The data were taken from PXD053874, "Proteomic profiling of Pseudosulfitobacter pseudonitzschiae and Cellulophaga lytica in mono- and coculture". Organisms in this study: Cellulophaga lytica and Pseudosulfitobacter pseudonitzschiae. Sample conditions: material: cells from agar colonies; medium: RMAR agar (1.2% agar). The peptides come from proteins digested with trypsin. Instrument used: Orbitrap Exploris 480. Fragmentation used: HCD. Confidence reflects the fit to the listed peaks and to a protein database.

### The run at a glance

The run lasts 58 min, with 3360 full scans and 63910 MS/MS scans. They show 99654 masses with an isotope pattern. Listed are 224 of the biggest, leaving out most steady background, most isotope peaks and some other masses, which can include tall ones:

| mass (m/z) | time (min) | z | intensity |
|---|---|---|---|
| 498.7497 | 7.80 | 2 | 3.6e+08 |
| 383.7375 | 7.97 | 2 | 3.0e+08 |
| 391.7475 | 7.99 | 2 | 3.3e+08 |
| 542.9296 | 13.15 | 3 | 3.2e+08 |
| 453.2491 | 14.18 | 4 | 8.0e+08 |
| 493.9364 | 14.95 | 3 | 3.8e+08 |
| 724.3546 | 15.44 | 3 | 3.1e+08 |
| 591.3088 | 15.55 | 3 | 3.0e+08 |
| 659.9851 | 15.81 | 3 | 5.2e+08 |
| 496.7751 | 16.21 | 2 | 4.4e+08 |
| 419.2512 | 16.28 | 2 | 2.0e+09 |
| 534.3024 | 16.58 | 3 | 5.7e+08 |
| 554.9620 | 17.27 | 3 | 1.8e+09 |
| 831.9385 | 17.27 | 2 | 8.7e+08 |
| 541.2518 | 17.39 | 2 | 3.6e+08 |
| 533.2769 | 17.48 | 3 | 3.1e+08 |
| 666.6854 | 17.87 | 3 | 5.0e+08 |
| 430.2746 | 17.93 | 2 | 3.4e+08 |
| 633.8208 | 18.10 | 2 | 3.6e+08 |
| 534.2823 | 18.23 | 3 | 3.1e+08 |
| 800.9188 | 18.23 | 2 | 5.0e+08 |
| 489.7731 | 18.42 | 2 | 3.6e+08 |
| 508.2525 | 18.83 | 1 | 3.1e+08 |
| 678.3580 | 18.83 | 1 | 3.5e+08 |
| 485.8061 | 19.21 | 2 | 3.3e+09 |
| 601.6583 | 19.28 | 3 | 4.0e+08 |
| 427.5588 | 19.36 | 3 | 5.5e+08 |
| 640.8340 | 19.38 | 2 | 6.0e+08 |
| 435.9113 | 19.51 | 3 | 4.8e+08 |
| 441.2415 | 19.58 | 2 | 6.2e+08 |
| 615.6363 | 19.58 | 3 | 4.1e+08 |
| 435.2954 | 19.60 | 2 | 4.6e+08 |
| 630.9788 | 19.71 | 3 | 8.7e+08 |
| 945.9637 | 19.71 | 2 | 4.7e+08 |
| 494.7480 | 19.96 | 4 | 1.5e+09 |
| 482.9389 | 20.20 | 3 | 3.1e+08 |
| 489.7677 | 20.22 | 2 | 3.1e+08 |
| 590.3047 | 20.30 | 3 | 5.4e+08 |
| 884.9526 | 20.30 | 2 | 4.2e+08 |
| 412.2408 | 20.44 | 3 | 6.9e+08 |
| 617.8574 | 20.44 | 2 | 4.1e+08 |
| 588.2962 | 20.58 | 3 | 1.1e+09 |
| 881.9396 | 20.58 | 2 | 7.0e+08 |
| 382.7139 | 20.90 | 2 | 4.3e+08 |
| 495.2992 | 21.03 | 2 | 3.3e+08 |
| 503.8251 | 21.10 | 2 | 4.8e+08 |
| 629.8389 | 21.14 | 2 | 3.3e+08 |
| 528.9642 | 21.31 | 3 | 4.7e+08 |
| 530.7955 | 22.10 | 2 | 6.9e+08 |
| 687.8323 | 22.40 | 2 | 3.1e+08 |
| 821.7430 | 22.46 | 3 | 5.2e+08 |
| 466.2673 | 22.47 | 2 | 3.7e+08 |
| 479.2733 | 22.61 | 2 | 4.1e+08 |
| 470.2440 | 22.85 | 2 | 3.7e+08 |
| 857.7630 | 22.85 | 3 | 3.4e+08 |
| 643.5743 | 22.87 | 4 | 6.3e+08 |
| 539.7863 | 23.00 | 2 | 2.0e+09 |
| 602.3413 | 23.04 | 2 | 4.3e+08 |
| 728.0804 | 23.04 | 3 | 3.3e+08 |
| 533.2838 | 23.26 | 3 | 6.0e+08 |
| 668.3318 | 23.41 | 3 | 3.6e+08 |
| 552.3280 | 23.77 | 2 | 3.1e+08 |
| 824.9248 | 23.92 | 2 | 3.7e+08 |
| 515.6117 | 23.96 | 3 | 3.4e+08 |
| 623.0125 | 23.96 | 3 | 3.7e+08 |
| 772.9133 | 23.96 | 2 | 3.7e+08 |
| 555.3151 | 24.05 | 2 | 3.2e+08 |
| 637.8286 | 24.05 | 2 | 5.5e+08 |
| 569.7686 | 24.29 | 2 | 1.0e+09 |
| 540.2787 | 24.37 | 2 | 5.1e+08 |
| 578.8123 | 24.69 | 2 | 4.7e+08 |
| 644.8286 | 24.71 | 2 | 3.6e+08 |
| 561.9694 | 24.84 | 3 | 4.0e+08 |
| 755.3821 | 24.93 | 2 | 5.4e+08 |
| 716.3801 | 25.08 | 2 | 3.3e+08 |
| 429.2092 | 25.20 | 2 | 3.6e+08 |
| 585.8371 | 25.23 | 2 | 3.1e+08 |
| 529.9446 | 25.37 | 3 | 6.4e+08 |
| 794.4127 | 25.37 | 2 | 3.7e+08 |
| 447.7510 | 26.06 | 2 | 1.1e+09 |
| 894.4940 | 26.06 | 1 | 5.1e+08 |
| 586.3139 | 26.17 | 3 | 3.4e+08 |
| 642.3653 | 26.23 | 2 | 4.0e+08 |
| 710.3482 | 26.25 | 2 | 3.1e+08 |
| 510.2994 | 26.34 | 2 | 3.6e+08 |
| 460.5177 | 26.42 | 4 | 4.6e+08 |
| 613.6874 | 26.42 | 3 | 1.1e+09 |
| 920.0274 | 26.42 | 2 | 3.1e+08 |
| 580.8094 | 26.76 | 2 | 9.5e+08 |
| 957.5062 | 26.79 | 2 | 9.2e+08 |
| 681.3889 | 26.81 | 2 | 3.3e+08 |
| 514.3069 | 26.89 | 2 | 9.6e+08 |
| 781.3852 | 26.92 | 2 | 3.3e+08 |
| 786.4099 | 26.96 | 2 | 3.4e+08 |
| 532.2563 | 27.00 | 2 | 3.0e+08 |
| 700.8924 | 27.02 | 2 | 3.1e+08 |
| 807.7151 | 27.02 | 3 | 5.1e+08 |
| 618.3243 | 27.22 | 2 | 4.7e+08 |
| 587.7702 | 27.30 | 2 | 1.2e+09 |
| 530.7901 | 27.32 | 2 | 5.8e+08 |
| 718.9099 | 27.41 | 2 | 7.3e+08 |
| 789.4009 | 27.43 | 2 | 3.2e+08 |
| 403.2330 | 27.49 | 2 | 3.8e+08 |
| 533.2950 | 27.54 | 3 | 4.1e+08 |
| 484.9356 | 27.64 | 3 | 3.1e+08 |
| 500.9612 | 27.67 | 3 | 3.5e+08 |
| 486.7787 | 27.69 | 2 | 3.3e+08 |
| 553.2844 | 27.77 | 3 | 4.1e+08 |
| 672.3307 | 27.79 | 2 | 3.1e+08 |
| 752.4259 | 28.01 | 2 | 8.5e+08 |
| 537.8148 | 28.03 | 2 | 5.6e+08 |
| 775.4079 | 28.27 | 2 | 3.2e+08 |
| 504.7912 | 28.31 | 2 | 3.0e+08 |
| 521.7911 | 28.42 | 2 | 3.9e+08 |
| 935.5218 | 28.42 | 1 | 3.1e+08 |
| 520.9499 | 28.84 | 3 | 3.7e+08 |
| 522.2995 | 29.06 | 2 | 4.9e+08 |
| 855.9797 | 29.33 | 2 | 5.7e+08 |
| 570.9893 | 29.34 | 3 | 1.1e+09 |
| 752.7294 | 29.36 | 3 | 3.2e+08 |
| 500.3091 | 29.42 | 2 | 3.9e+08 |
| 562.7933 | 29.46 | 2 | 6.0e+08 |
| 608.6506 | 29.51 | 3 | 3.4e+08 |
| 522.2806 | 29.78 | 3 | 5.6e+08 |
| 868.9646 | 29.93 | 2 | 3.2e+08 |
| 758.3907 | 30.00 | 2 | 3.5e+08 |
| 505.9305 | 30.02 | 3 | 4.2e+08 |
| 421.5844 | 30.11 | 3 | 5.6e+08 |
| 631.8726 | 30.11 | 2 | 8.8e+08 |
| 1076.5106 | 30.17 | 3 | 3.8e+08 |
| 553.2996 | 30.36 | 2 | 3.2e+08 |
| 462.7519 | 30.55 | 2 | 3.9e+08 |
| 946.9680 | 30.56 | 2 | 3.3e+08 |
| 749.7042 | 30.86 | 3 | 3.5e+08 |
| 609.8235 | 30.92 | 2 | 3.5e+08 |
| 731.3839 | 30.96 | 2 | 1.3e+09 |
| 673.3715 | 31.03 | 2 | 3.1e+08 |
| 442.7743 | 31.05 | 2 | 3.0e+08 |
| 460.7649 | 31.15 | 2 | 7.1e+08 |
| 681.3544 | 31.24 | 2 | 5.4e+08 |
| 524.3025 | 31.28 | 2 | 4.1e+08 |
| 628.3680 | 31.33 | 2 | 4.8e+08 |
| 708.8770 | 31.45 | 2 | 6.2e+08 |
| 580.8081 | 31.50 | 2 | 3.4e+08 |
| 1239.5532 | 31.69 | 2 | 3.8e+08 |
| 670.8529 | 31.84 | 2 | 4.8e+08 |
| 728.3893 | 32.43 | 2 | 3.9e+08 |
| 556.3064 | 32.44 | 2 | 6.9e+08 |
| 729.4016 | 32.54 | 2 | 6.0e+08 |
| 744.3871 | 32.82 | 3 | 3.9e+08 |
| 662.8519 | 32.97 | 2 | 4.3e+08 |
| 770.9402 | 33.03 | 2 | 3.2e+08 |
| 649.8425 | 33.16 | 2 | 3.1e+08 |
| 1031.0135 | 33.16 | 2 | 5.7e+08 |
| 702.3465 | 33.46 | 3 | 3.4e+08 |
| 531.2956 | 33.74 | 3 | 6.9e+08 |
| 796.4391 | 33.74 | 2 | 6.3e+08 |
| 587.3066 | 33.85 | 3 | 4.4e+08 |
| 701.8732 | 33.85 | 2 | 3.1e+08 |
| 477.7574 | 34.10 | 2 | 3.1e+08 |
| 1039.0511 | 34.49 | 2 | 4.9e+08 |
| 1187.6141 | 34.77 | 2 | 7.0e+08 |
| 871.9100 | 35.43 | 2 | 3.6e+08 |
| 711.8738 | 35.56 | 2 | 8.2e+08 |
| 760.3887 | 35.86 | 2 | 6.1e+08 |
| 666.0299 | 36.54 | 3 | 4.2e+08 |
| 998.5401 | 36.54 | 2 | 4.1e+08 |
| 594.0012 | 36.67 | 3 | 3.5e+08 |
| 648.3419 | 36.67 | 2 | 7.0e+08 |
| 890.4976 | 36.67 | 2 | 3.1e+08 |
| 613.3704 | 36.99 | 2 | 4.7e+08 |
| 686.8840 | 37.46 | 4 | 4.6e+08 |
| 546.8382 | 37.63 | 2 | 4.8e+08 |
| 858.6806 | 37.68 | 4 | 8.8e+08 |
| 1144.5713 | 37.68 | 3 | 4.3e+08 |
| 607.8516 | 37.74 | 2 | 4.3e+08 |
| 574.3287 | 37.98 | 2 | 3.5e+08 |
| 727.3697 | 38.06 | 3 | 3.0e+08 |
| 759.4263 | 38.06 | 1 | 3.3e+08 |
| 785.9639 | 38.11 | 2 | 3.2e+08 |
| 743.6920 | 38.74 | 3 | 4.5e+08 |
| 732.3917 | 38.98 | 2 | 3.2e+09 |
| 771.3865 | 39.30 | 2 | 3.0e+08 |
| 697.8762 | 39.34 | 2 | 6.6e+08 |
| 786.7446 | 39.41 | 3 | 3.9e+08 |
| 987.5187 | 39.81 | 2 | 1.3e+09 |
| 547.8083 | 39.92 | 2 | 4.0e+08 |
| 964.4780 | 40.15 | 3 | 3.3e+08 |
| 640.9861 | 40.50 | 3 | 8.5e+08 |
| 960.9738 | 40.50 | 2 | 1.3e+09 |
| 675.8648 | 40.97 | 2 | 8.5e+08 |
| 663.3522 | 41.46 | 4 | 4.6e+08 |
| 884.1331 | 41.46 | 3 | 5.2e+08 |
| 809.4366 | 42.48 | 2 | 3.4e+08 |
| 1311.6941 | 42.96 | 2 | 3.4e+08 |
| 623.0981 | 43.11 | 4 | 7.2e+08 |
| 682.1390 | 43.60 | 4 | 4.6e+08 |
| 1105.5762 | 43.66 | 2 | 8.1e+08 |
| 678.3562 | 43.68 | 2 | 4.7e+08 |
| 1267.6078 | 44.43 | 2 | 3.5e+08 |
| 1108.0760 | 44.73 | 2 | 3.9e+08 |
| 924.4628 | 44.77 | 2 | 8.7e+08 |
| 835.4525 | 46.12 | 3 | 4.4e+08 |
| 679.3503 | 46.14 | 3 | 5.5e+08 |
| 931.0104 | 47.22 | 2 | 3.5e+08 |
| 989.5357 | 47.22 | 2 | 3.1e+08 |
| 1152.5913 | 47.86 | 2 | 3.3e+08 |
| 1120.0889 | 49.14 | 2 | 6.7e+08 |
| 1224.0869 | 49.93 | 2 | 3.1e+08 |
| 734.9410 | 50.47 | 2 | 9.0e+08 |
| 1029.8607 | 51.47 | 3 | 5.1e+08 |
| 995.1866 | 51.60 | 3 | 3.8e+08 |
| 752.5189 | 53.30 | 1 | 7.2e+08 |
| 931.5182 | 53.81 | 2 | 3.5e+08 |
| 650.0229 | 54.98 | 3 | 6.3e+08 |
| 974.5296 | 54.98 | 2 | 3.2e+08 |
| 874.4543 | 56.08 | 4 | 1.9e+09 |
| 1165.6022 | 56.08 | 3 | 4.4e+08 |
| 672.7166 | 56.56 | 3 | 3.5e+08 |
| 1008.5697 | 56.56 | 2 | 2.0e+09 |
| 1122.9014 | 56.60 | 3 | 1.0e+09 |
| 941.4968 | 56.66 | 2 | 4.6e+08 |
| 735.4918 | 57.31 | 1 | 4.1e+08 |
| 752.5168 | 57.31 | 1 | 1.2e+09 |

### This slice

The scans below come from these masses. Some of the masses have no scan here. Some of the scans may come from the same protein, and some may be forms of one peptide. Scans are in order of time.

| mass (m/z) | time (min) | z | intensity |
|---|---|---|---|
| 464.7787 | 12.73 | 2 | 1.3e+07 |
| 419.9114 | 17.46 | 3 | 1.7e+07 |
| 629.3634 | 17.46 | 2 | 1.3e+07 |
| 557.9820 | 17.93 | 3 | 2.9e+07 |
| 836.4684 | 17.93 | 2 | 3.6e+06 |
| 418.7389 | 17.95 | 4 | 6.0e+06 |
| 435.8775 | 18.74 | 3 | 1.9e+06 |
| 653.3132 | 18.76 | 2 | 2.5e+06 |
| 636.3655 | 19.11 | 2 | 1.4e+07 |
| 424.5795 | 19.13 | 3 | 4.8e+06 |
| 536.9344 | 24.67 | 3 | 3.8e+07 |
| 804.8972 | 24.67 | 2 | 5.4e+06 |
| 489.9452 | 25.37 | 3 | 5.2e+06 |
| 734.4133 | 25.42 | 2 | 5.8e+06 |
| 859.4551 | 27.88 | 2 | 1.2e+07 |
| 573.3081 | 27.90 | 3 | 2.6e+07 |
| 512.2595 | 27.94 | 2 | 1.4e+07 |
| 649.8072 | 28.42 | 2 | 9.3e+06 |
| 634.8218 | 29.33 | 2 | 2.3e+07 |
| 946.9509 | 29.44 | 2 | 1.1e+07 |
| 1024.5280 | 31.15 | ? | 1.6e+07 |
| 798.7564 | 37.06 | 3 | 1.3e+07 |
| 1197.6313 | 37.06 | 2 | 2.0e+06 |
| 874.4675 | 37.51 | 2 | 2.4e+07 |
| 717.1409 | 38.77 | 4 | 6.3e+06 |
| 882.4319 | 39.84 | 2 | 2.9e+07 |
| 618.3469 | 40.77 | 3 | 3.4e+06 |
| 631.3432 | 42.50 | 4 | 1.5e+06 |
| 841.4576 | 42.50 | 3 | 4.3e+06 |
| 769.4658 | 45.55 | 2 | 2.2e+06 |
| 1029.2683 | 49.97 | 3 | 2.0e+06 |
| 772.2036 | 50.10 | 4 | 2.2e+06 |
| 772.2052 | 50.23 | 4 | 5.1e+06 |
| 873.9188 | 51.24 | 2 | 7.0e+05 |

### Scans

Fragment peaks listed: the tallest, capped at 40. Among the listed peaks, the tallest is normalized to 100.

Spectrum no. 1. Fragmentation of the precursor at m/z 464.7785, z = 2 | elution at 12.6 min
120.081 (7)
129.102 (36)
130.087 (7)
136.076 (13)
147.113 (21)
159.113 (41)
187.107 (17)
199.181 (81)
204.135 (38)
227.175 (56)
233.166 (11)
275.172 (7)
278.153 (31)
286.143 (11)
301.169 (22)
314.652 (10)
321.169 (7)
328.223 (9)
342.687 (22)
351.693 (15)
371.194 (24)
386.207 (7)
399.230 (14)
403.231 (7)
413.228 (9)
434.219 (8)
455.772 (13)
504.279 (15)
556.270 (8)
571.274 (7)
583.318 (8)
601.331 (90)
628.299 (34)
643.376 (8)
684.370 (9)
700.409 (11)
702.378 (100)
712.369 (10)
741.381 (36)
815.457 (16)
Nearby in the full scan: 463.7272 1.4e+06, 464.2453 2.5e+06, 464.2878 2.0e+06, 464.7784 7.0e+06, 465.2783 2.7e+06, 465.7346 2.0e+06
Peak assignments: -
Likeliest peptide: unknown

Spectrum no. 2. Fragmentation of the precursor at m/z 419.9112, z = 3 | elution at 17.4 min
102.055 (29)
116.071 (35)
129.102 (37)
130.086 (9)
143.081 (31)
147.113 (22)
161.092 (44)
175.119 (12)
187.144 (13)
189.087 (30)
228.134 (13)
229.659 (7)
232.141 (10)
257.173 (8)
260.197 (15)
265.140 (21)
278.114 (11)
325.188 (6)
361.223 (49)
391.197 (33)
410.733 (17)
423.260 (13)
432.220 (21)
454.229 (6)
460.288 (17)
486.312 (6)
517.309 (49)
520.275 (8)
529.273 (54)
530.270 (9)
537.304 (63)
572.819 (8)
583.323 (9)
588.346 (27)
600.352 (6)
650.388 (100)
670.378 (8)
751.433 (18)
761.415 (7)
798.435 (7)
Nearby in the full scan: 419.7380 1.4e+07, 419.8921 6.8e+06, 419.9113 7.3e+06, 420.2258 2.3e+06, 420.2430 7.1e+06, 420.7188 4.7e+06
Peak assignments:
102.06,immonium E
175.12,y1
361.22,y3
460.29,y4
517.31,y5
572.82,y11^2
588.35,y6
670.38,b6
798.44,b8
Likeliest peptide: LKEGLEAGVSVR
Posterior probability: 0.99
From: Ribosome-binding ATPase YchF (ychF, F0RCS1)
Another precursor seems to contribute: STINYIK, charge 2, m/z 419.74; its peaks: y1 147.11, b2 189.09, y2 260.20, y3 423.26, y4 537.30, y5 650.39, y6 751.43

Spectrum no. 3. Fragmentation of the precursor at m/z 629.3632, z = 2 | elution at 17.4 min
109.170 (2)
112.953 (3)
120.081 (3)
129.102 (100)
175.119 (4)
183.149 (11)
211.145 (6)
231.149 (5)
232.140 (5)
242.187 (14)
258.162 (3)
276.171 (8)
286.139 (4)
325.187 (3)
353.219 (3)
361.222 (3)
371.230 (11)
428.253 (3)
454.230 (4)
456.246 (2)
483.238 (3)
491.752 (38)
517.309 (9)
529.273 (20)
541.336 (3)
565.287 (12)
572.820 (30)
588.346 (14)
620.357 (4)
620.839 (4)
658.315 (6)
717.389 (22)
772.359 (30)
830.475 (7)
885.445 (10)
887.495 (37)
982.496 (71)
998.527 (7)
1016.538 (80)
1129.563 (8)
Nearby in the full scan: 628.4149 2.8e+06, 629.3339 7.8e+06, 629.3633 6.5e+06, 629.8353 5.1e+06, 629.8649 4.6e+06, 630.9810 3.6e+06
Same neutral mass as scan 2, at another charge and at about the same time. Recurring here: that scan's y1, y3, y5, y6 and y11^2.
Peak assignments:
175.12,y1
242.19,b2
353.22,b3-H2O
361.22,y3
371.23,b3
428.25,b4
517.31,y5
541.34,b5
572.82,y11^2
588.35,y6
620.36,precursor-H2O^2
717.39,y7
830.48,y8
887.50,y9
998.53,y10-H2O
1016.54,y10
Likeliest peptide: LKEGLEAGVSVR
Posterior probability: 0.99
From: Ribosome-binding ATPase YchF (ychF, F0RCS1)

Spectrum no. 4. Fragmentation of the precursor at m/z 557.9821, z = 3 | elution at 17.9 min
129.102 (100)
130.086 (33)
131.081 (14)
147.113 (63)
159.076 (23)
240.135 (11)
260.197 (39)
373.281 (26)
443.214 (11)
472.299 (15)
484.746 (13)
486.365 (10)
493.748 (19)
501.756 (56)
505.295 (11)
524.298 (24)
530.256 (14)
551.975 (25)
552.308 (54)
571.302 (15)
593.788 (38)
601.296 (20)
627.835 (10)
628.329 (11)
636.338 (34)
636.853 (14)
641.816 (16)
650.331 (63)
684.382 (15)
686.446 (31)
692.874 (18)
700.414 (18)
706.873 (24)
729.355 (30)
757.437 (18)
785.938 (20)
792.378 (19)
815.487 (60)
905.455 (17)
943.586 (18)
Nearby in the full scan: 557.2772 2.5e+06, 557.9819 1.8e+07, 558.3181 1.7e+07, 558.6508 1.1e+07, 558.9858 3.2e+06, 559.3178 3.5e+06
Peak assignments:
129.10,y1-H2O
130.09,y1-NH3
131.08,a2
147.11,y1
159.08,b2
260.20,y2
373.28,y3
443.21,int. EEAI
472.30,y8^2
484.75,b9-H2O^2
486.37,y4
493.75,b9^2
524.30,y14^3
530.26,b5
551.98,precursor-H2O^3
552.31,precursor-NH3^3
593.79,b11^2
601.30,b6
641.82,b12-NH3^2
650.33,b12^2
686.45,y6
700.41,y12^2
706.87,b13^2
729.36,b7
757.44,y13^2
785.94,y14^2
815.49,y7
943.59,y8
Likeliest peptide: TGNKEAQKEEAILLK
Posterior probability: 0.99
From: Ribosome-binding ATPase YchF (ychF, F0RCS1)

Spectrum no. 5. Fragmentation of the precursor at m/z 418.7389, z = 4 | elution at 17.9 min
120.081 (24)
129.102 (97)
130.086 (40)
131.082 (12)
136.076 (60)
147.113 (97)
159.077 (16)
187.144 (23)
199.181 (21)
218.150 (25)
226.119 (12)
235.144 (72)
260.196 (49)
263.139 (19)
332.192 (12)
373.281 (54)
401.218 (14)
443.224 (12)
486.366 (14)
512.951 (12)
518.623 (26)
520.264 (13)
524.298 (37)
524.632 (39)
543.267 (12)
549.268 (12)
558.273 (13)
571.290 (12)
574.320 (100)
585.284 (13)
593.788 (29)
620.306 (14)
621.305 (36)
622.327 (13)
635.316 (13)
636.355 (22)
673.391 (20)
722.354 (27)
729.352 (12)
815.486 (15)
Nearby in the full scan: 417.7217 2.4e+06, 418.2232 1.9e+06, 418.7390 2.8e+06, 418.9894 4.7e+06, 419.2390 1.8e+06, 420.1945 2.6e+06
Same neutral mass as scan 4, at another charge and at about the same time. Shared peaks include scan 4's b7, b11^2, y1, y2, y3, y4, y7 and y14^3.
Peak assignments:
129.10,y1-H2O
130.09,y1-NH3
131.08,a2
147.11,y1
159.08,b2
187.14,y3^2
260.20,y2
373.28,y3
401.22,b4
443.22,int. NKEA
486.37,y4
524.30,y14^3
524.63,y14^3 M+1
549.27,b10-H2O^2
558.27,b10^2
593.79,b11^2
729.35,b7
815.49,y7
Likeliest peptide: TGNKEAQKEEAILLK
Posterior probability: 0.99
From: Ribosome-binding ATPase YchF (ychF, F0RCS1)

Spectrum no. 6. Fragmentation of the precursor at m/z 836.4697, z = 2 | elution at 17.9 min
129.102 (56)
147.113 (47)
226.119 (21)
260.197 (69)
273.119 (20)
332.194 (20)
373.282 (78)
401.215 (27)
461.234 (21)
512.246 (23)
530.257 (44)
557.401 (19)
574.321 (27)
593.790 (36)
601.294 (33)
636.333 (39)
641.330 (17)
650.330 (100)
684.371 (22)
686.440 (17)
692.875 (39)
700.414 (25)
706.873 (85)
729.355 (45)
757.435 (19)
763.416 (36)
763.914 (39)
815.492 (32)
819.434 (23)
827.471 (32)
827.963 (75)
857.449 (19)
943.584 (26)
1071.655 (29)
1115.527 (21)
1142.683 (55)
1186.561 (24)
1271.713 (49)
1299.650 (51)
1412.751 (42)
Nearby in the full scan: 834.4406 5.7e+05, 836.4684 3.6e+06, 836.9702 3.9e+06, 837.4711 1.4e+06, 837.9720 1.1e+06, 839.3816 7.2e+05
The same neutral mass as scan 4, in a different charge state and at about the same time. Recurring here: scan 4's y1, y2, y3, y6, y7, y8, y12^2 and y13^2.
Peak assignments:
129.10,y1-H2O
147.11,y1
260.20,y2
273.12,b3
373.28,y3
401.22,b4
512.25,b5-H2O
530.26,b5
557.40,y5
593.79,b11^2
601.29,b6
641.33,b12-H2O^2
650.33,b12^2
686.44,y6
700.41,y12^2
706.87,b13^2
729.36,b7
757.44,y13^2
763.42,b14^2
763.91,b14^2 M+1
815.49,y7
827.47,precursor-H2O^2
827.96,precursor-NH3^2
857.45,b8
943.58,y8
1071.66,y9
1115.53,b10
1142.68,y10
1186.56,b11
1271.71,y11
1299.65,b12
1412.75,b13
Likeliest peptide: TGNKEAQKEEAILLK
Posterior probability: 0.99
From: Ribosome-binding ATPase YchF (ychF, F0RCS1)

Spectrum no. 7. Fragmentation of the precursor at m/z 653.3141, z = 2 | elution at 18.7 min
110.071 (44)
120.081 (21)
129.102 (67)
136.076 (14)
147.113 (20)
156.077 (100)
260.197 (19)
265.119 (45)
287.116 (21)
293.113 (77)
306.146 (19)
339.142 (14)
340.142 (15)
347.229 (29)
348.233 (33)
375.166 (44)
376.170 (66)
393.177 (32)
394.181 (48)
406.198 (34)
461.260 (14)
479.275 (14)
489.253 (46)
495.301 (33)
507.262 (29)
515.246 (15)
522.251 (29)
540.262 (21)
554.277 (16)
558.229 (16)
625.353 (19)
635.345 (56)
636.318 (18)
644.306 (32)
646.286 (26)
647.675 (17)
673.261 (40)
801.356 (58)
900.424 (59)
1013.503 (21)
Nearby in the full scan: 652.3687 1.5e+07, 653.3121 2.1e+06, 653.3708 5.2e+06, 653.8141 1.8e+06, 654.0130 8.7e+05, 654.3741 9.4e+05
Peak assignments:
110.07,immonium H
136.08,immonium Y
156.08,y1
265.12,a2
287.12,y2
293.11,b2
406.20,b3
507.26,y9^2
558.23,y5
644.31,precursor-H2O^2
673.26,y6
801.36,y7
900.42,y8
1013.50,y9
Likeliest peptide: EYIVKDGDVMH
Posterior probability: 0.99
From: Ribosome-binding ATPase YchF (ychF, F0RCS1)

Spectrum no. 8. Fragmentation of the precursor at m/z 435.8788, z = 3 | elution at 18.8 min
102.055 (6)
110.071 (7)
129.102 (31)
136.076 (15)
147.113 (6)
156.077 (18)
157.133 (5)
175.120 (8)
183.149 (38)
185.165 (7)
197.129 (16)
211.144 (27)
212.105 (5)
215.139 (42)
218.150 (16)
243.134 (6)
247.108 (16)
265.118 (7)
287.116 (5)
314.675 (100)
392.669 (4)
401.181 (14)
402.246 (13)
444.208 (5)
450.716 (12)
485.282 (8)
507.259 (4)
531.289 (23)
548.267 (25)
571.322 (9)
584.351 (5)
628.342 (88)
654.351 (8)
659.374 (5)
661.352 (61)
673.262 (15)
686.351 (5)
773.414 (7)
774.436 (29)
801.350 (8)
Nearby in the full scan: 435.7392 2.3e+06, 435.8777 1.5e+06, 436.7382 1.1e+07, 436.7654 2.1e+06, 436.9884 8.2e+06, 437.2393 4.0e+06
Same neutral mass as scan 7, in a different charge state and at about the same time. The peaks in common include scan 7's y1, y2, y6, y7 and y9^2.
Peak assignments:
102.06,a1
110.07,immonium H
136.08,immonium Y
156.08,y1
265.12,a2
287.12,y2
392.67,y7-NH3^2
401.18,y7^2
450.72,y8^2
507.26,y9^2
673.26,y6
801.35,y7
Likeliest peptide: EYIVKDGDVMH
Posterior probability: 0.90
From: Ribosome-binding ATPase YchF (ychF, F0RCS1)

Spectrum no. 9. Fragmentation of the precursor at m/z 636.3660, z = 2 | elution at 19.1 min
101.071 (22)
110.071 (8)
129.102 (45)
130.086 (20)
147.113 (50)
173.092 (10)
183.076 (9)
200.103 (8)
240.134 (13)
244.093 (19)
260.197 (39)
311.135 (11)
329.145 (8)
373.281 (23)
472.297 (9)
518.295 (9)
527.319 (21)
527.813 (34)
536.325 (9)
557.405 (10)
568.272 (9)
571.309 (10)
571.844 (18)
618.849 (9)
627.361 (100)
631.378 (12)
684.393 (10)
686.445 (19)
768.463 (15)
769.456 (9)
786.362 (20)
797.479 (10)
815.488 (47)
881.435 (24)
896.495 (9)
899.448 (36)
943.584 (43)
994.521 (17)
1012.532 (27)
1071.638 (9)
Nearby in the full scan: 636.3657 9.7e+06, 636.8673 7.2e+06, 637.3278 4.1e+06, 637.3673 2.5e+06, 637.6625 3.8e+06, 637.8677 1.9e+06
Relative to scan 4, this peptide measures about 400.21 Da lighter. Shared peaks include scan 4's y1, y2, y3, y6, y7, y8 and y8^2. Moved by the same mass: that scan's b7 to 329.15 (b3 here).
Peak assignments:
101.07,immonium Q
129.10,y1-H2O
130.09,y1-NH3
147.11,y1
173.09,a2
183.08,b2-H2O
200.10,int. AQ
260.20,y2
311.14,b3-H2O
329.15,b3
373.28,y3
472.30,y8^2
527.32,y9-H2O^2
527.81,y9-NH3^2
536.33,y9^2
557.41,y5
568.27,b5-H2O
571.84,y10^2
627.36,precursor-H2O^2
686.45,y6
786.36,b7
797.48,y7-H2O
815.49,y7
881.44,b8-H2O
899.45,b8
943.58,y8
994.52,b9-H2O
1012.53,b9
1071.64,y9
Likeliest peptide: EAQKEEAILLK
Posterior probability: 0.99
From: Ribosome-binding ATPase YchF (ychF, F0RCS1)

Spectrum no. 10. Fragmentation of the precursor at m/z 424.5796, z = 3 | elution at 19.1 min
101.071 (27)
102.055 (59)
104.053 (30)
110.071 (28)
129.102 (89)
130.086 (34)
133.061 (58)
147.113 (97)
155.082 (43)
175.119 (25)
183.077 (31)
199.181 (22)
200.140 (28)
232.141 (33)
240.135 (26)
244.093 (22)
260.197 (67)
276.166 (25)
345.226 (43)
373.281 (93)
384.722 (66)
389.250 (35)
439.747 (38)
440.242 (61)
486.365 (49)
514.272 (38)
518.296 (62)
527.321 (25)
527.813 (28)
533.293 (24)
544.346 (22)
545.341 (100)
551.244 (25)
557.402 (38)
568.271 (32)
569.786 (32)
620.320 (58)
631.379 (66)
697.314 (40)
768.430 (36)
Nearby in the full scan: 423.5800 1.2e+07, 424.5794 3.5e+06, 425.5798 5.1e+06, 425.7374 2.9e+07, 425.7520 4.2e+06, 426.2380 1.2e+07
The same neutral mass as scan 9, at another charge and at about the same time. Recurring here: that scan's y1, y2, y3 and y5.
Peak assignments:
101.07,immonium Q
102.06,a1
129.10,y1-H2O
130.09,y1-NH3
147.11,y1
183.08,b2-H2O
260.20,y2
373.28,y3
486.37,y4
527.32,y9-H2O^2
527.81,y9-NH3^2
557.40,y5
568.27,b5-H2O
697.31,b6-H2O
Likeliest peptide: EAQKEEAILLK
Posterior probability: 0.99
From: Ribosome-binding ATPase YchF (ychF, F0RCS1)

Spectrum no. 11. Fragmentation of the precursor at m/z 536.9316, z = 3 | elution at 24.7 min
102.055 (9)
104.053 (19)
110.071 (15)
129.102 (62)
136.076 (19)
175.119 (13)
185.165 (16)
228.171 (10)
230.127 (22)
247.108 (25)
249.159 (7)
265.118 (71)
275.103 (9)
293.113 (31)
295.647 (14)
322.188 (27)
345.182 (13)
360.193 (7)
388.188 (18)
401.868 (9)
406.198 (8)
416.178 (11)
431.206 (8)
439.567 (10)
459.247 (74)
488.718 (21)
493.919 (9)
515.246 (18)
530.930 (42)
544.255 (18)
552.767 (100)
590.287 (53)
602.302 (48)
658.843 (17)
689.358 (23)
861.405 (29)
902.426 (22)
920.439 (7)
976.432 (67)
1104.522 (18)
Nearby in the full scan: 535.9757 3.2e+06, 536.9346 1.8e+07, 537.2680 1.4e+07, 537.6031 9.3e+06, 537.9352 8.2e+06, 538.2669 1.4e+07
Compared with scan 8, the neutral mass is about 303.16 Da heavier. Moved by the same mass, divided by the ion's charge: scan 8's y1 to 459.25 (y3 here), y2 to 590.29 (y4 here), y6 to 976.43 (y8 here), y7 to 1104.52 (y9 here), y7^2 to 552.77 (y9^2 here).
Peak assignments:
102.06,a1
104.05,immonium M
110.07,immonium H
136.08,immonium Y
175.12,y1
228.17,int. VK
230.13,y3^2
265.12,a2
275.10,b2-H2O
293.11,b2
295.65,y4^2
322.19,y2
345.18,y5^2
388.19,b3-H2O
401.87,y10^3
406.20,b3
416.18,int. MHF
431.21,y7^2
439.57,y11^3
459.25,y3
488.72,y8^2
493.92,y12^3
515.25,int. VMHF
530.93,precursor-H2O^3
544.26,y9-NH3^2
552.77,y9^2
590.29,y4
602.30,y10^2
658.84,y11^2
689.36,y5
861.41,y7
902.43,b8-H2O
920.44,b8
976.43,y8
1104.52,y9
Likeliest peptide: EYIVKDGDVMHFR
Posterior probability: 0.90
From: Ribosome-binding ATPase YchF (ychF, F0RCS1)

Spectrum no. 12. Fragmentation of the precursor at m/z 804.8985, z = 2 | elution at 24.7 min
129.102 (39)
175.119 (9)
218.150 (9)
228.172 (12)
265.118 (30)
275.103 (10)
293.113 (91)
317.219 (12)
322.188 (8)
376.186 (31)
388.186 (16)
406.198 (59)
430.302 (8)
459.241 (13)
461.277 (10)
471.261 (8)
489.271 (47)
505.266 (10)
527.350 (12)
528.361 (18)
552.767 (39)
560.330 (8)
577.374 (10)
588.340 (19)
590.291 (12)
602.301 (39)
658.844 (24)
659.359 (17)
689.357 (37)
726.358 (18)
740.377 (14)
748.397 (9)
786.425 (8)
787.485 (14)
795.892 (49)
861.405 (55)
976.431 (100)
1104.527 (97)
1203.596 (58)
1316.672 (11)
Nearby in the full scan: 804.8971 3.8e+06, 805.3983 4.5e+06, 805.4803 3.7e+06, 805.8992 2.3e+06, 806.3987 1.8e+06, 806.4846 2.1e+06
Same neutral mass as scan 11, in a different charge state and at about the same time. The peaks in common include scan 11's y4, y5, y7, y8, y9, y9^2, y10^2 and y11^2.
Peak assignments:
175.12,y1
228.17,int. VK
265.12,a2
275.10,b2-H2O
293.11,b2
322.19,y2
388.19,b3-H2O
406.20,b3
505.27,b4
552.77,y9^2
590.29,y4
602.30,y10^2
658.84,y11^2
689.36,y5
740.38,y12^2
795.89,precursor-H2O^2
861.41,y7
976.43,y8
1104.53,y9
1203.60,y10
1316.67,y11
Likeliest peptide: EYIVKDGDVMHFR
Posterior probability: 0.99
From: Ribosome-binding ATPase YchF (ychF, F0RCS1)

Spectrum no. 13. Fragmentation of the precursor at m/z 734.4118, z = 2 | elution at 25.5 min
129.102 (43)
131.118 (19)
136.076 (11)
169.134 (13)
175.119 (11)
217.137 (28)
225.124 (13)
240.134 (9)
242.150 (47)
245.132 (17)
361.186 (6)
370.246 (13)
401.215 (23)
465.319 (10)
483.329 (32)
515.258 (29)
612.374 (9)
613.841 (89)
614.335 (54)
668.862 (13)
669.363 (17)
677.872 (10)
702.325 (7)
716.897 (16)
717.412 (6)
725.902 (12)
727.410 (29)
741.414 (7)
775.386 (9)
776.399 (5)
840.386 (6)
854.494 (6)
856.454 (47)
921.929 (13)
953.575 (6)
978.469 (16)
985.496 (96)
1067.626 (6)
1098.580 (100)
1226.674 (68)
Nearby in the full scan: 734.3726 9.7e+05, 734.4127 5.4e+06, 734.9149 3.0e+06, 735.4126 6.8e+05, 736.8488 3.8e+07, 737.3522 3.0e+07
Peak assignments:
175.12,y1
225.12,b2-NH3
242.15,b2
370.25,b3
401.22,y3
465.32,b4-H2O
483.33,b4
515.26,y4
612.37,b5
613.84,y10^2
668.86,y11-H2O^2
669.36,y11-NH3^2
677.87,y11^2
725.90,precursor-NH3^2
727.41,y6
741.41,b6
854.49,b7
856.45,y7
953.58,b8
985.50,y8
1098.58,y9
1226.67,y10
Likeliest peptide: LQKLEELVNPER
Posterior probability: 0.99
From: Ribosome-binding ATPase YchF (ychF, F0RCS1)

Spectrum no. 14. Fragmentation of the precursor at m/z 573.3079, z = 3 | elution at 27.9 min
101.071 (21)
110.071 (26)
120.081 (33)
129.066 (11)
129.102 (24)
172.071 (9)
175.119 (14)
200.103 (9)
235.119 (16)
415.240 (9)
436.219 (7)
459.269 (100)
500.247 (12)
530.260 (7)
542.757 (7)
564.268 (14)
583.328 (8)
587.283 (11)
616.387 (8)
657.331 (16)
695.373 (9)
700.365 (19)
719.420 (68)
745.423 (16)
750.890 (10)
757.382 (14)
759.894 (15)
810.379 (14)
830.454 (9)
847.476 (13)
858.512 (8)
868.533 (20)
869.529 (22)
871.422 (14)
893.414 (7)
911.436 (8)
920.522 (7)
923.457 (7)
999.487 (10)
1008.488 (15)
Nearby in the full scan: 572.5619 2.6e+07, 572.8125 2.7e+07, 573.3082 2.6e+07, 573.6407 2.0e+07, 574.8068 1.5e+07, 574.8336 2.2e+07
Peak assignments:
101.07,a2
120.08,immonium F
129.07,b2
172.07,int. GN
175.12,y1
436.22,b10^2
459.27,y4
500.25,b11^2
530.26,b6
587.28,b7
700.37,b8
719.42,y6
757.38,b9
830.45,y7-NH3
847.48,y7
871.42,b10
999.49,b11
Likeliest peptide: GASKGEGLGNQFLGNIR
Posterior probability: 0.99
From: Ribosome-binding ATPase YchF (ychF, F0RCS1)

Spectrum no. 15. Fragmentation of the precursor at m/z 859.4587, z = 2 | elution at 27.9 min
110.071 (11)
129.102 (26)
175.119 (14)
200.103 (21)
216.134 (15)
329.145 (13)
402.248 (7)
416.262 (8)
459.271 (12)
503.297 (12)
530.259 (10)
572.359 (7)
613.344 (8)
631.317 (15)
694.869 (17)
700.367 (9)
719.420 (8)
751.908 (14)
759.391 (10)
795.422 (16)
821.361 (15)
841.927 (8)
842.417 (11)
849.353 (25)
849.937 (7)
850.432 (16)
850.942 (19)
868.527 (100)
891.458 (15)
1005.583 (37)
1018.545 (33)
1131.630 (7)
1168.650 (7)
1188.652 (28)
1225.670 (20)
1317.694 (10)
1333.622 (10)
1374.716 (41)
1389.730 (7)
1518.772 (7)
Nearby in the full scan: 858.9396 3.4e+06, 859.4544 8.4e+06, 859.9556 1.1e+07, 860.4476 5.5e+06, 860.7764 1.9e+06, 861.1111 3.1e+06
The same neutral mass as scan 14, in a different charge state and at about the same time. Recurring here: scan 14's b6, b8, y1, y4 and y6.
Peak assignments:
175.12,y1
402.25,y3
459.27,y4
530.26,b6
572.36,y5
700.37,b8
719.42,y6
751.91,y14^2
795.42,y15^2
850.94,precursor-NH3^2
1018.55,y9
1131.63,y10
1188.65,y11
1317.69,y12
1374.72,y13
Likeliest peptide: GASKGEGLGNQFLGNIR
Posterior probability: 0.99
From: Ribosome-binding ATPase YchF (ychF, F0RCS1)

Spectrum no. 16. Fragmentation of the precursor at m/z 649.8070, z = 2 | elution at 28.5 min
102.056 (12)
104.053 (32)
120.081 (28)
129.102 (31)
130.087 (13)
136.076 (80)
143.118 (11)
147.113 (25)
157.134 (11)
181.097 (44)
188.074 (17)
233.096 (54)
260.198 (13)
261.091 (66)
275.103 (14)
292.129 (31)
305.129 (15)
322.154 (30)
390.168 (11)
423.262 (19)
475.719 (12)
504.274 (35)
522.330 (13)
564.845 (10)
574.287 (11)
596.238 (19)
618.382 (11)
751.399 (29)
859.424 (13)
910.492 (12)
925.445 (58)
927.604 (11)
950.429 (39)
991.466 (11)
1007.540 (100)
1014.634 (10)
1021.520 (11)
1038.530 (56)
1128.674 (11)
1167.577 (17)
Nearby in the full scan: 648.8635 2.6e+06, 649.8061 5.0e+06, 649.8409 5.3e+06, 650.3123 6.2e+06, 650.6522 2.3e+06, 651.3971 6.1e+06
Peak assignments: -
Likeliest peptide: no reliable match

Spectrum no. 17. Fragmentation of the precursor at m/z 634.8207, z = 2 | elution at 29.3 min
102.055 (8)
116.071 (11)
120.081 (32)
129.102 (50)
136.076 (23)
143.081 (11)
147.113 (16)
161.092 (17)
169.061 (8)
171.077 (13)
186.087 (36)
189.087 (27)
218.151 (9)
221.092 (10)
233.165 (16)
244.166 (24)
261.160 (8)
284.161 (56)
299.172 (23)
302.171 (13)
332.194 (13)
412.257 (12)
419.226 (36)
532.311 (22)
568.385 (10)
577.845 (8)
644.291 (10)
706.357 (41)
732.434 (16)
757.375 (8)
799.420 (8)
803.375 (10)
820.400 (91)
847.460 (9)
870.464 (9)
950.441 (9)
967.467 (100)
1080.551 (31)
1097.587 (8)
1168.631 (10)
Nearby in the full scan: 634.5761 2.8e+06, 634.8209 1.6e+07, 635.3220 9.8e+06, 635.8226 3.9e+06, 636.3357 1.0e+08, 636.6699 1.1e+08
Peak assignments:
120.08,immonium F
129.10,y1-H2O
147.11,y1
161.09,a2
171.08,b2-H2O
186.09,int. NA
189.09,b2
218.15,y2
233.17,int. LF-CO
261.16,int. LF
284.16,b3-H2O
302.17,b3
332.19,y3
419.23,y4
532.31,y5
706.36,y6
803.38,y7-NH3
820.40,y7
950.44,y8-NH3
967.47,y8
1080.55,y9
Likeliest peptide: STLFNC[+71.0371]LSNAK
Posterior probability: 0.90
From: Ribosome-binding ATPase YchF (ychF, F0RCS1)

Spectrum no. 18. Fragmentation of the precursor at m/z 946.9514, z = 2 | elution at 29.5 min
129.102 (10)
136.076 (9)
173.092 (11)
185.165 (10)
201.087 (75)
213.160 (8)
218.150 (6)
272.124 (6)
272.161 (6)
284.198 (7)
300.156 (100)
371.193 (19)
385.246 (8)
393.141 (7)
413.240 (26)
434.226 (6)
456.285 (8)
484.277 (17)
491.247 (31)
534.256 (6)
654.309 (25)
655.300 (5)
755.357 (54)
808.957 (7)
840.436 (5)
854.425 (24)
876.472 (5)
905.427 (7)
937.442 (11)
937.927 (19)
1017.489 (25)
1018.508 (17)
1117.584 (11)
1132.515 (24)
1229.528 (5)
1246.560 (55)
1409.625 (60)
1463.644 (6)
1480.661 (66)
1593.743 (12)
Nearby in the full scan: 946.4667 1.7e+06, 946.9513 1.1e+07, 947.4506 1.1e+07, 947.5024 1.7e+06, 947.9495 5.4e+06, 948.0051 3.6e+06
Peak assignments:
129.10,y1-H2O
136.08,immonium Y
173.09,a2
185.17,int. VI-CO
201.09,b2
213.16,int. VI
218.15,y2
272.16,a3
284.20,int. VIA
300.16,b3
385.25,a4
393.14,int. YND
413.24,b4
434.23,y4
456.29,a5
484.28,b5
491.25,y5
654.31,y6
755.36,y7
854.43,y8
1017.49,y9
1132.52,y10
1229.53,y11-NH3
1246.56,y11
1409.63,y12
1463.64,y13-NH3
1480.66,y13
1593.74,y14
Likeliest peptide: AEVIAYNDYVTYGSEAK
Posterior probability: 0.99
From: Ribosome-binding ATPase YchF (ychF, F0RCS1)

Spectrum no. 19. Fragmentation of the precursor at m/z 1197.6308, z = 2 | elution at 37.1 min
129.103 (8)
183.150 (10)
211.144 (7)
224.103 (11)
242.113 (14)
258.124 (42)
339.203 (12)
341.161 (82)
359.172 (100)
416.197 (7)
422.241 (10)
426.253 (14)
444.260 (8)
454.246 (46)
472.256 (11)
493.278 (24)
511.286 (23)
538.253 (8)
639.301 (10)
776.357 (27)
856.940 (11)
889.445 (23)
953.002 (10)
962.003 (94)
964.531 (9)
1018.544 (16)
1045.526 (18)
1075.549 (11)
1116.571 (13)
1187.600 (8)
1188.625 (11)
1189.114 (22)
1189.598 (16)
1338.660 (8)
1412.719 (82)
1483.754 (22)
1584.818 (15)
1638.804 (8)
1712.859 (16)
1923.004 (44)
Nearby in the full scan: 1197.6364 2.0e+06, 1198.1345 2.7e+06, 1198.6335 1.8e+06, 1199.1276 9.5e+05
Peak assignments:
129.10,y1-H2O
183.15,int. IP-CO
211.14,int. IP
258.12,b2
339.20,int. PIGA
341.16,b3-H2O
359.17,b3
444.26,a4
454.25,b4-H2O
472.26,b4
511.29,int. PIGATA
538.25,y4
639.30,y5
776.36,y6
856.94,y17^2
889.45,y7
953.00,y19-H2O^2
962.00,y19^2
964.53,b10-H2O
1018.54,y20^2
1045.53,y9
1116.57,y10
1187.60,y11
1188.63,precursor-H2O^2
1189.11,precursor-NH3^2
1412.72,y13
1483.75,y14
1584.82,y15
1638.80,y16-NH3
1712.86,y17
1923.00,y19
Likeliest peptide: AWTIPIGATAPQAAGVIHTDFEK
Posterior probability: 0.99
From: Ribosome-binding ATPase YchF (ychF, F0RCS1)

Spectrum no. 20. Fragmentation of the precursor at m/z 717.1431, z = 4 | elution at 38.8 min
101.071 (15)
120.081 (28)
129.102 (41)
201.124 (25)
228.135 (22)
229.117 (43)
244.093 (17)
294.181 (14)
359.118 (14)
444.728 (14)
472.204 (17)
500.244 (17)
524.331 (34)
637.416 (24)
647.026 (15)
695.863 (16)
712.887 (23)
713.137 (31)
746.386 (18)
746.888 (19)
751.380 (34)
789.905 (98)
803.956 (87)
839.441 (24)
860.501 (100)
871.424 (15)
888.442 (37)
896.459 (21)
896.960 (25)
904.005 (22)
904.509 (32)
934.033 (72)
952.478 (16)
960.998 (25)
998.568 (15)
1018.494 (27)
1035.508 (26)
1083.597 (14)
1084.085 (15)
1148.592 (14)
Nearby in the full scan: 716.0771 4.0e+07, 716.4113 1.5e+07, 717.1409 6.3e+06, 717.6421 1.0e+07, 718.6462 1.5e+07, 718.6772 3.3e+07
Peak assignments:
101.07,a2
120.08,immonium F
228.14,int. GLG
244.09,int. GEG
500.24,b11^2
524.33,y4
637.42,y5
712.89,precursor-NH3^4
713.14,precursor-NH3^4 M+1
803.96,y14^2
860.50,y15^2
871.42,b10
934.03,y16^2
1083.60,y19^2
Likeliest peptide: GASKGEGLGNQFLGNIRETDAILHVLR
Posterior probability: 0.90
From: Ribosome-binding ATPase YchF (ychF, F0RCS1)

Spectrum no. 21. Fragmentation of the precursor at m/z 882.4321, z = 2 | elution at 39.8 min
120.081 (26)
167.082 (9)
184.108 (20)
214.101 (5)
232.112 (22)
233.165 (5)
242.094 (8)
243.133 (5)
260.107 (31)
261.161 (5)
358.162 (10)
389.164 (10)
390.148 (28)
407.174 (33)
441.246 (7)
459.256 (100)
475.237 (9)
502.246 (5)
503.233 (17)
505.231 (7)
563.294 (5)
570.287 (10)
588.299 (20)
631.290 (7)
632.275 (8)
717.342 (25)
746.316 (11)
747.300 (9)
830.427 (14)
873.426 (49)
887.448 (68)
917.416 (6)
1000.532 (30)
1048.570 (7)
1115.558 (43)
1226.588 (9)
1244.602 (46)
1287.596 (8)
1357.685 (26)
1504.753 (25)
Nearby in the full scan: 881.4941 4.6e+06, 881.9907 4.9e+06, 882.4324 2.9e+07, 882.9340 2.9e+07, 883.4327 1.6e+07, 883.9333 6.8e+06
Peak assignments:
120.08,immonium F
232.11,a2
233.17,int. FL-CO
242.09,b2-H2O
243.13,int. LE
260.11,b2
261.16,int. FL
358.16,int. LED
389.16,b3-H2O
390.15,b3-NH3
407.17,b3
441.25,y5-H2O
459.26,y5
502.25,b4-H2O
503.23,b4-NH3
505.23,int. FLED
570.29,y6-H2O
588.30,y6
631.29,b5-H2O
632.28,b5-NH3
717.34,y7
746.32,b6-H2O
747.30,b6-NH3
830.43,y8
873.43,precursor-H2O^2
887.45,y9
917.42,b8-NH3
1000.53,y10
1115.56,y11
1226.59,y12-H2O
1244.60,y12
1287.60,b11-H2O
1357.69,y13
1504.75,y14
Likeliest peptide: QMFLEDLGLEEPGSAK
Posterior probability: 0.99
From: Ribosome-binding ATPase YchF (ychF, F0RCS1)

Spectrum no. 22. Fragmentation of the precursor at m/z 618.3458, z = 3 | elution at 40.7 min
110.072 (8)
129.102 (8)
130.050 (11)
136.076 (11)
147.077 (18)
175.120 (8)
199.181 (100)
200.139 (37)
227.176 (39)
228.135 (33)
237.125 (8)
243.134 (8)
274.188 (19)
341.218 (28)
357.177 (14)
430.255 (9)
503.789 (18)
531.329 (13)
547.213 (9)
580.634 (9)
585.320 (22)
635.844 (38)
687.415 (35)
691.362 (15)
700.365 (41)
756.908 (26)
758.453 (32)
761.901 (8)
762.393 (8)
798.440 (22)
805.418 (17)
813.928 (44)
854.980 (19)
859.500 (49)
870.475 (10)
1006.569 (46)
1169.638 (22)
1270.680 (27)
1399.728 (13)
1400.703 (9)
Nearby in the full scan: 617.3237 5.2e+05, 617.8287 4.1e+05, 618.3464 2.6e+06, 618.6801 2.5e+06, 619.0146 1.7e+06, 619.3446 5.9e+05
Peak assignments:
136.08,immonium Y
175.12,y1
199.18,a2
200.14,int. LN-CO
227.18,b2
228.14,int. LN
243.13,int. LE
274.19,y2
341.22,b3
357.18,int. NLE
430.26,y8^2
503.79,y9^2
531.33,y4
585.32,y10^2
635.84,y11^2
687.42,y6
691.36,y12-H2O^2
700.37,y12^2
756.91,y13^2
758.45,y7
805.42,y14-NH3^2
813.93,y14^2
859.50,y8
870.48,y15^2
1006.57,y9
1169.64,y10
1270.68,y11
1399.73,y12
Likeliest peptide: LLNLETYFTAGVKEVR
Posterior probability: 0.99
From: Ribosome-binding ATPase YchF (ychF, F0RCS1)

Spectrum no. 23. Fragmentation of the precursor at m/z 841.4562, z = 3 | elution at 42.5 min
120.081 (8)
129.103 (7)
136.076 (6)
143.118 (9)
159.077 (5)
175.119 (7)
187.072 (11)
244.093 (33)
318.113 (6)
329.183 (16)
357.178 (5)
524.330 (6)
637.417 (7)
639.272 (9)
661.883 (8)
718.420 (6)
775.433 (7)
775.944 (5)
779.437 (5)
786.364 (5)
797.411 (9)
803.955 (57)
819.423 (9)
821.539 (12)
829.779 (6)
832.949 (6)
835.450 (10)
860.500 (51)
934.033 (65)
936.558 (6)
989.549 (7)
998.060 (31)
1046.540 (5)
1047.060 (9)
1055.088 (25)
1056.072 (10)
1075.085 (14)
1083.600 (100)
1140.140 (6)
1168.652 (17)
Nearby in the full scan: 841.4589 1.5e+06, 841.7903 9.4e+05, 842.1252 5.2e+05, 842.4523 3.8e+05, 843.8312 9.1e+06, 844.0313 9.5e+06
Against scan 20, this peptide measures about 343.20 Da lighter. The peaks in common include scan 20's y4, y5, y14^2, y15^2, y16^2 and y19^2.
Peak assignments:
120.08,immonium F
159.08,a2
175.12,y1
187.07,b2
244.09,b3
329.18,a4
357.18,b4
524.33,y4
637.42,y5
639.27,b7-NH3
661.88,y11^2
718.42,y12^2
779.44,y21^3
803.96,y14^2
821.54,y7
835.45,precursor-H2O^3
860.50,y15^2
934.03,y16^2
936.56,y8
989.55,y17-NH3^2
998.06,y17^2
1055.09,y18^2
1075.09,y19-NH3^2
1083.60,y19^2
1140.14,y20^2
1168.65,y21^2
Likeliest peptide: GEGLGNQFLGNIRETDAILHVLR
Posterior probability: 0.99
From: Ribosome-binding ATPase YchF (ychF, F0RCS1)

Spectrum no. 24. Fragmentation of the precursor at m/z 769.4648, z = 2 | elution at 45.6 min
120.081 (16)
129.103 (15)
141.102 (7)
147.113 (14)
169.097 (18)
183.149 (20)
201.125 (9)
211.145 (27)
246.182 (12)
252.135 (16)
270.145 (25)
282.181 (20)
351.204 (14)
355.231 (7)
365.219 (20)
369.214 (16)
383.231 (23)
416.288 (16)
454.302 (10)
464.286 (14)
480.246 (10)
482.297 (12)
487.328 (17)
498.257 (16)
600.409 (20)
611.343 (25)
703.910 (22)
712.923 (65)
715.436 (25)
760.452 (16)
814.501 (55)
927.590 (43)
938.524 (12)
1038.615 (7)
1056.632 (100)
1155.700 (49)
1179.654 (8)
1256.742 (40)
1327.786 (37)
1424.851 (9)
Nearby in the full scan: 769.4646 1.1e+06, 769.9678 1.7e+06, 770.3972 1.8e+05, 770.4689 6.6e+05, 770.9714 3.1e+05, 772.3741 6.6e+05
Peak assignments:
129.10,y1-H2O
141.10,int. PA-CO
147.11,y1
169.10,int. PA
183.15,a2
201.13,int. TV
211.15,b2
246.18,y2
252.14,int. PAT-H2O
270.15,int. PAT
282.18,b3
365.22,b4-H2O
369.21,int. PATV
383.23,b4
416.29,y4
454.30,a5
464.29,b5-H2O
482.30,b5
487.33,y5
498.26,int. PATVE
600.41,y6
611.34,b6
712.92,y14^2
715.44,y7
814.50,y8
927.59,y9
938.52,b9
1038.62,y10-H2O
1056.63,y10
1155.70,y11
1179.65,b12
1256.74,y12
1327.79,y13
1424.85,y14
Likeliest peptide: LPATVEIVDIAGLVK
Posterior probability: 0.99
From: Ribosome-binding ATPase YchF (ychF, F0RCS1)

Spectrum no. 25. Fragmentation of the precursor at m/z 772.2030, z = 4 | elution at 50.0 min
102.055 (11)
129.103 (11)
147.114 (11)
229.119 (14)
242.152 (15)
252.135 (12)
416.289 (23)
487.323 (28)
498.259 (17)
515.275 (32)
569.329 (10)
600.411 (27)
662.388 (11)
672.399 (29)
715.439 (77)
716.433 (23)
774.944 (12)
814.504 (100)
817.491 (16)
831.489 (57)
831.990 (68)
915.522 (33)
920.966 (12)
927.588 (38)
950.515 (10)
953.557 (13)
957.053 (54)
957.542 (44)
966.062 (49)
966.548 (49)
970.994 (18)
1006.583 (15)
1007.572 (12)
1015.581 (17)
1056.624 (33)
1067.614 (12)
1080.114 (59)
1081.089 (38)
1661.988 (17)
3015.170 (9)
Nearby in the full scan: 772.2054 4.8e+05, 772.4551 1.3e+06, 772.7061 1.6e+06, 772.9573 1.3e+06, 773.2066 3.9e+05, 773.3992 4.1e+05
Relative to scan 24, this peptide measures about 1547.87 Da heavier. Recurring here: that scan's y1, y4, y5, y6, y7, y8, y9 and y10.
Peak assignments:
102.06,immonium E
129.10,y1-H2O
147.11,y1
229.12,int. VE
242.15,b2
416.29,y4
487.32,y5
498.26,int. PATVE
600.41,y6
715.44,y7
774.94,b13^2
814.50,y8
831.49,b14^2
831.99,b14^2 M+1
915.52,b16^2
927.59,y9
953.56,b8
957.05,b17-H2O^2
957.54,b17-NH3^2
966.06,b17^2
1006.58,b18-H2O^2
1015.58,b18^2
1056.62,y10
1067.61,b9
1080.11,b19^2
1661.99,b14
Likeliest peptide: LQKLEELVNPERVLPATVEIVDIAGLVK
Posterior probability: 0.99
From: Ribosome-binding ATPase YchF (ychF, F0RCS1)

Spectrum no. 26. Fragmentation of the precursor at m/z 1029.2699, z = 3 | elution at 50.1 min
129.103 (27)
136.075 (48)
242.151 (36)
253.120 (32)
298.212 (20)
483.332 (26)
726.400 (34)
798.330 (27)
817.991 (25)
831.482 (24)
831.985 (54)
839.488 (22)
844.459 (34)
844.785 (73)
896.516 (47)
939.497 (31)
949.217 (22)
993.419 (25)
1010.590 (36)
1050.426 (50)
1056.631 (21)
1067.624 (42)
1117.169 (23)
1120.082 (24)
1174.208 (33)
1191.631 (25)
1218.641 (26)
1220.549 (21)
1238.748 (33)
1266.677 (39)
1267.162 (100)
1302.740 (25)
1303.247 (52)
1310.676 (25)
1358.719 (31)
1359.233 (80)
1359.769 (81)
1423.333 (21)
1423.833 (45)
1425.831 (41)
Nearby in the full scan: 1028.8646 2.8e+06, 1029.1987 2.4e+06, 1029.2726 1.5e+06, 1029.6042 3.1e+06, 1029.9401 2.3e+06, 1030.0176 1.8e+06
The same neutral mass as scan 25, at another charge and at about the same time. Shared peaks include scan 25's b2, b9, b14^2 and y10.
Peak assignments:
129.10,y1-H2O
242.15,b2
483.33,b4
831.48,b14^2
1056.63,y10
1067.62,b9
1238.75,y12-H2O
Likeliest peptide: LQKLEELVNPERVLPATVEIVDIAGLVK
Posterior probability: 0.60
Alternative assignments: something else, probability 0.40
From: Ribosome-binding ATPase YchF (ychF, F0RCS1), if the peptide is right

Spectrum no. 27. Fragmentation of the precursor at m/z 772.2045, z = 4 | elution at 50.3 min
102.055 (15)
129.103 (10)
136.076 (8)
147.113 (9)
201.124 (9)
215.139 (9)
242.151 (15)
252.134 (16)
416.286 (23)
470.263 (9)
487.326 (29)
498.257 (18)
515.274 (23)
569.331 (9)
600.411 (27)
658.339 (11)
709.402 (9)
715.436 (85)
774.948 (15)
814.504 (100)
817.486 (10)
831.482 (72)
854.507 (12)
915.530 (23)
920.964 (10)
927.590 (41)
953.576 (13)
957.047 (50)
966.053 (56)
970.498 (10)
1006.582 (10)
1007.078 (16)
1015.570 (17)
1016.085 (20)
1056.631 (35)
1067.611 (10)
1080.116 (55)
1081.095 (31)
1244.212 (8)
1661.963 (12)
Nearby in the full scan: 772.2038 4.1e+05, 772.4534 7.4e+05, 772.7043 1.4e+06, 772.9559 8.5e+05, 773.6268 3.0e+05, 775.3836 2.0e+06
The same precursor as scan 25 and at about the same time. Recurring here: scan 25's y1, y4, y5, y6, y7, y8, y9 and y10.
Peak assignments:
102.06,immonium E
129.10,y1-H2O
147.11,y1
201.12,int. TV
242.15,b2
416.29,y4
487.33,y5
498.26,int. PATVE
600.41,y6
715.44,y7
774.95,b13^2
814.50,y8
831.48,b14^2
854.51,b7
915.53,b16^2
927.59,y9
953.58,b8
957.05,b17-H2O^2
966.05,b17^2
1006.58,b18-H2O^2
1007.08,b18-NH3^2
1056.63,y10
1067.61,b9
1080.12,b19^2
1661.96,b14
Likeliest peptide: LQKLEELVNPERVLPATVEIVDIAGLVK
Posterior probability: 0.99
From: Ribosome-binding ATPase YchF (ychF, F0RCS1)

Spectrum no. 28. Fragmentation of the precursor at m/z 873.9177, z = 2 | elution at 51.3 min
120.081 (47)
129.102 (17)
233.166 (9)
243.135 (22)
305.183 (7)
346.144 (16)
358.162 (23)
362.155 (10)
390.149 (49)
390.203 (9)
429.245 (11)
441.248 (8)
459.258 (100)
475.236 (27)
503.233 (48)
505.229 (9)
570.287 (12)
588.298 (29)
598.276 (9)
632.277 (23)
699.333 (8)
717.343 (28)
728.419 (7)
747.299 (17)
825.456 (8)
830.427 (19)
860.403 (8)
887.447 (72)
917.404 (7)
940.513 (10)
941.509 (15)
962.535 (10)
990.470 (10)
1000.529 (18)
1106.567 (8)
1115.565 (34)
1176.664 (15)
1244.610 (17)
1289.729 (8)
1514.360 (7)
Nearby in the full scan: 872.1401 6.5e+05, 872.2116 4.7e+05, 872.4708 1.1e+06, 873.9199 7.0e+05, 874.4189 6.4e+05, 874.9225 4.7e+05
Relative to scan 21, this peptide measures about 17.03 Da lighter. Shared peaks include that scan's y5, y6, y7, y8, y9, y10, y11 and y12. Shifted by that mass: that scan's b3 to 390.15.
Peak assignments:
120.08,immonium F
129.10,y1-H2O
243.14,int. LE
305.18,y3
358.16,int. LED
362.16,a3
390.15,b3
390.20,int. FLE
441.25,y5-H2O
459.26,y5
475.24,a4
503.23,b4
505.23,int. FLED
570.29,y6-H2O
588.30,y6
632.28,b5
699.33,y7-H2O
717.34,y7
747.30,b6
830.43,y8
887.45,y9
917.40,b8
1000.53,y10
1115.57,y11
1244.61,y12
Likeliest peptide: [Gln->pyro-Glu]-QMFLEDLGLEEPGSAK
Posterior probability: 0.99
From: Ribosome-binding ATPase YchF (ychF, F0RCS1)

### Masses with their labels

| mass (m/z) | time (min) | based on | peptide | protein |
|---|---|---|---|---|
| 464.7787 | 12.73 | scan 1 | unknown | - |
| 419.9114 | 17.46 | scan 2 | LKEGLEAGVSVR | ychF |
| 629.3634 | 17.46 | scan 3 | LKEGLEAGVSVR | ychF |
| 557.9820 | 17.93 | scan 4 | TGNKEAQKEEAILLK | ychF |
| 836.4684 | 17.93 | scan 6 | TGNKEAQKEEAILLK | ychF |
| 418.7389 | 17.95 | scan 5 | TGNKEAQKEEAILLK | ychF |
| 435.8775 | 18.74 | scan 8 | EYIVKDGDVMH | ychF |
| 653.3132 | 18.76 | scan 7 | EYIVKDGDVMH | ychF |
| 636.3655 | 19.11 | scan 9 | EAQKEEAILLK | ychF |
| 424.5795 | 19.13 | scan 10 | EAQKEEAILLK | ychF |
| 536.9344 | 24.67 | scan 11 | EYIVKDGDVMHFR | ychF |
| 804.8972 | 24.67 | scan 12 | EYIVKDGDVMHFR | ychF |
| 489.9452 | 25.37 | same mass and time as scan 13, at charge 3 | LQKLEELVNPER | ychF |
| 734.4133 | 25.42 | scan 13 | LQKLEELVNPER | ychF |
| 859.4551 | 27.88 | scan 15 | GASKGEGLGNQFLGNIR | ychF |
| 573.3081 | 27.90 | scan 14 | GASKGEGLGNQFLGNIR | ychF |
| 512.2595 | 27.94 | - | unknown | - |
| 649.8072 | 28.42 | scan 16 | unknown | - |
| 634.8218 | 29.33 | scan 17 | STLFNC[+71.0371]LSNAK | ychF |
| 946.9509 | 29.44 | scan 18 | AEVIAYNDYVTYGSEAK | ychF |
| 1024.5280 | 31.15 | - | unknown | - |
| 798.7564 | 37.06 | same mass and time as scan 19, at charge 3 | AWTIPIGATAPQAAGVIHTDFEK | ychF |
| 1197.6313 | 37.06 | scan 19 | AWTIPIGATAPQAAGVIHTDFEK | ychF |
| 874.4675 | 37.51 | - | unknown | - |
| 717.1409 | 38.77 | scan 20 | GASKGEGLGNQFLGNIRETDAILHVLR | ychF |
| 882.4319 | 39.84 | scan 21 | QMFLEDLGLEEPGSAK | ychF |
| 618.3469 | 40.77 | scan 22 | LLNLETYFTAGVKEVR | ychF |
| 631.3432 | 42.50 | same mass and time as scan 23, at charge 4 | GEGLGNQFLGNIRETDAILHVLR | ychF |
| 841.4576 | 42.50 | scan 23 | GEGLGNQFLGNIRETDAILHVLR | ychF |
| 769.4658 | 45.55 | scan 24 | LPATVEIVDIAGLVK | ychF |
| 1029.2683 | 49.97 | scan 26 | LQKLEELVNPERVLPATVEIVDIAGLVK (uncertain) | ychF, if the peptide is right |
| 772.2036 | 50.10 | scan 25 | LQKLEELVNPERVLPATVEIVDIAGLVK | ychF |
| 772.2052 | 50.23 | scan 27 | LQKLEELVNPERVLPATVEIVDIAGLVK | ychF |
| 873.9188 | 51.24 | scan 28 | [Gln->pyro-Glu]-QMFLEDLGLEEPGSAK | ychF |

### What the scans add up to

- Scans 2, 3, 4, 5, 6, 7, 8, 9, 10, 11, 12, 13, 14, 15, 17, 18, 19, 20, 21, 22, 23, 24, 25, 27 and 28: 16 peptides of Ribosome-binding ATPase YchF (ychF, F0RCS1). These scans cover residues 14-24, 49-103, 151-177, 254-269, 277-315, 320-336 and 349-361 of its 364 residues. Scan 26 may belong here too.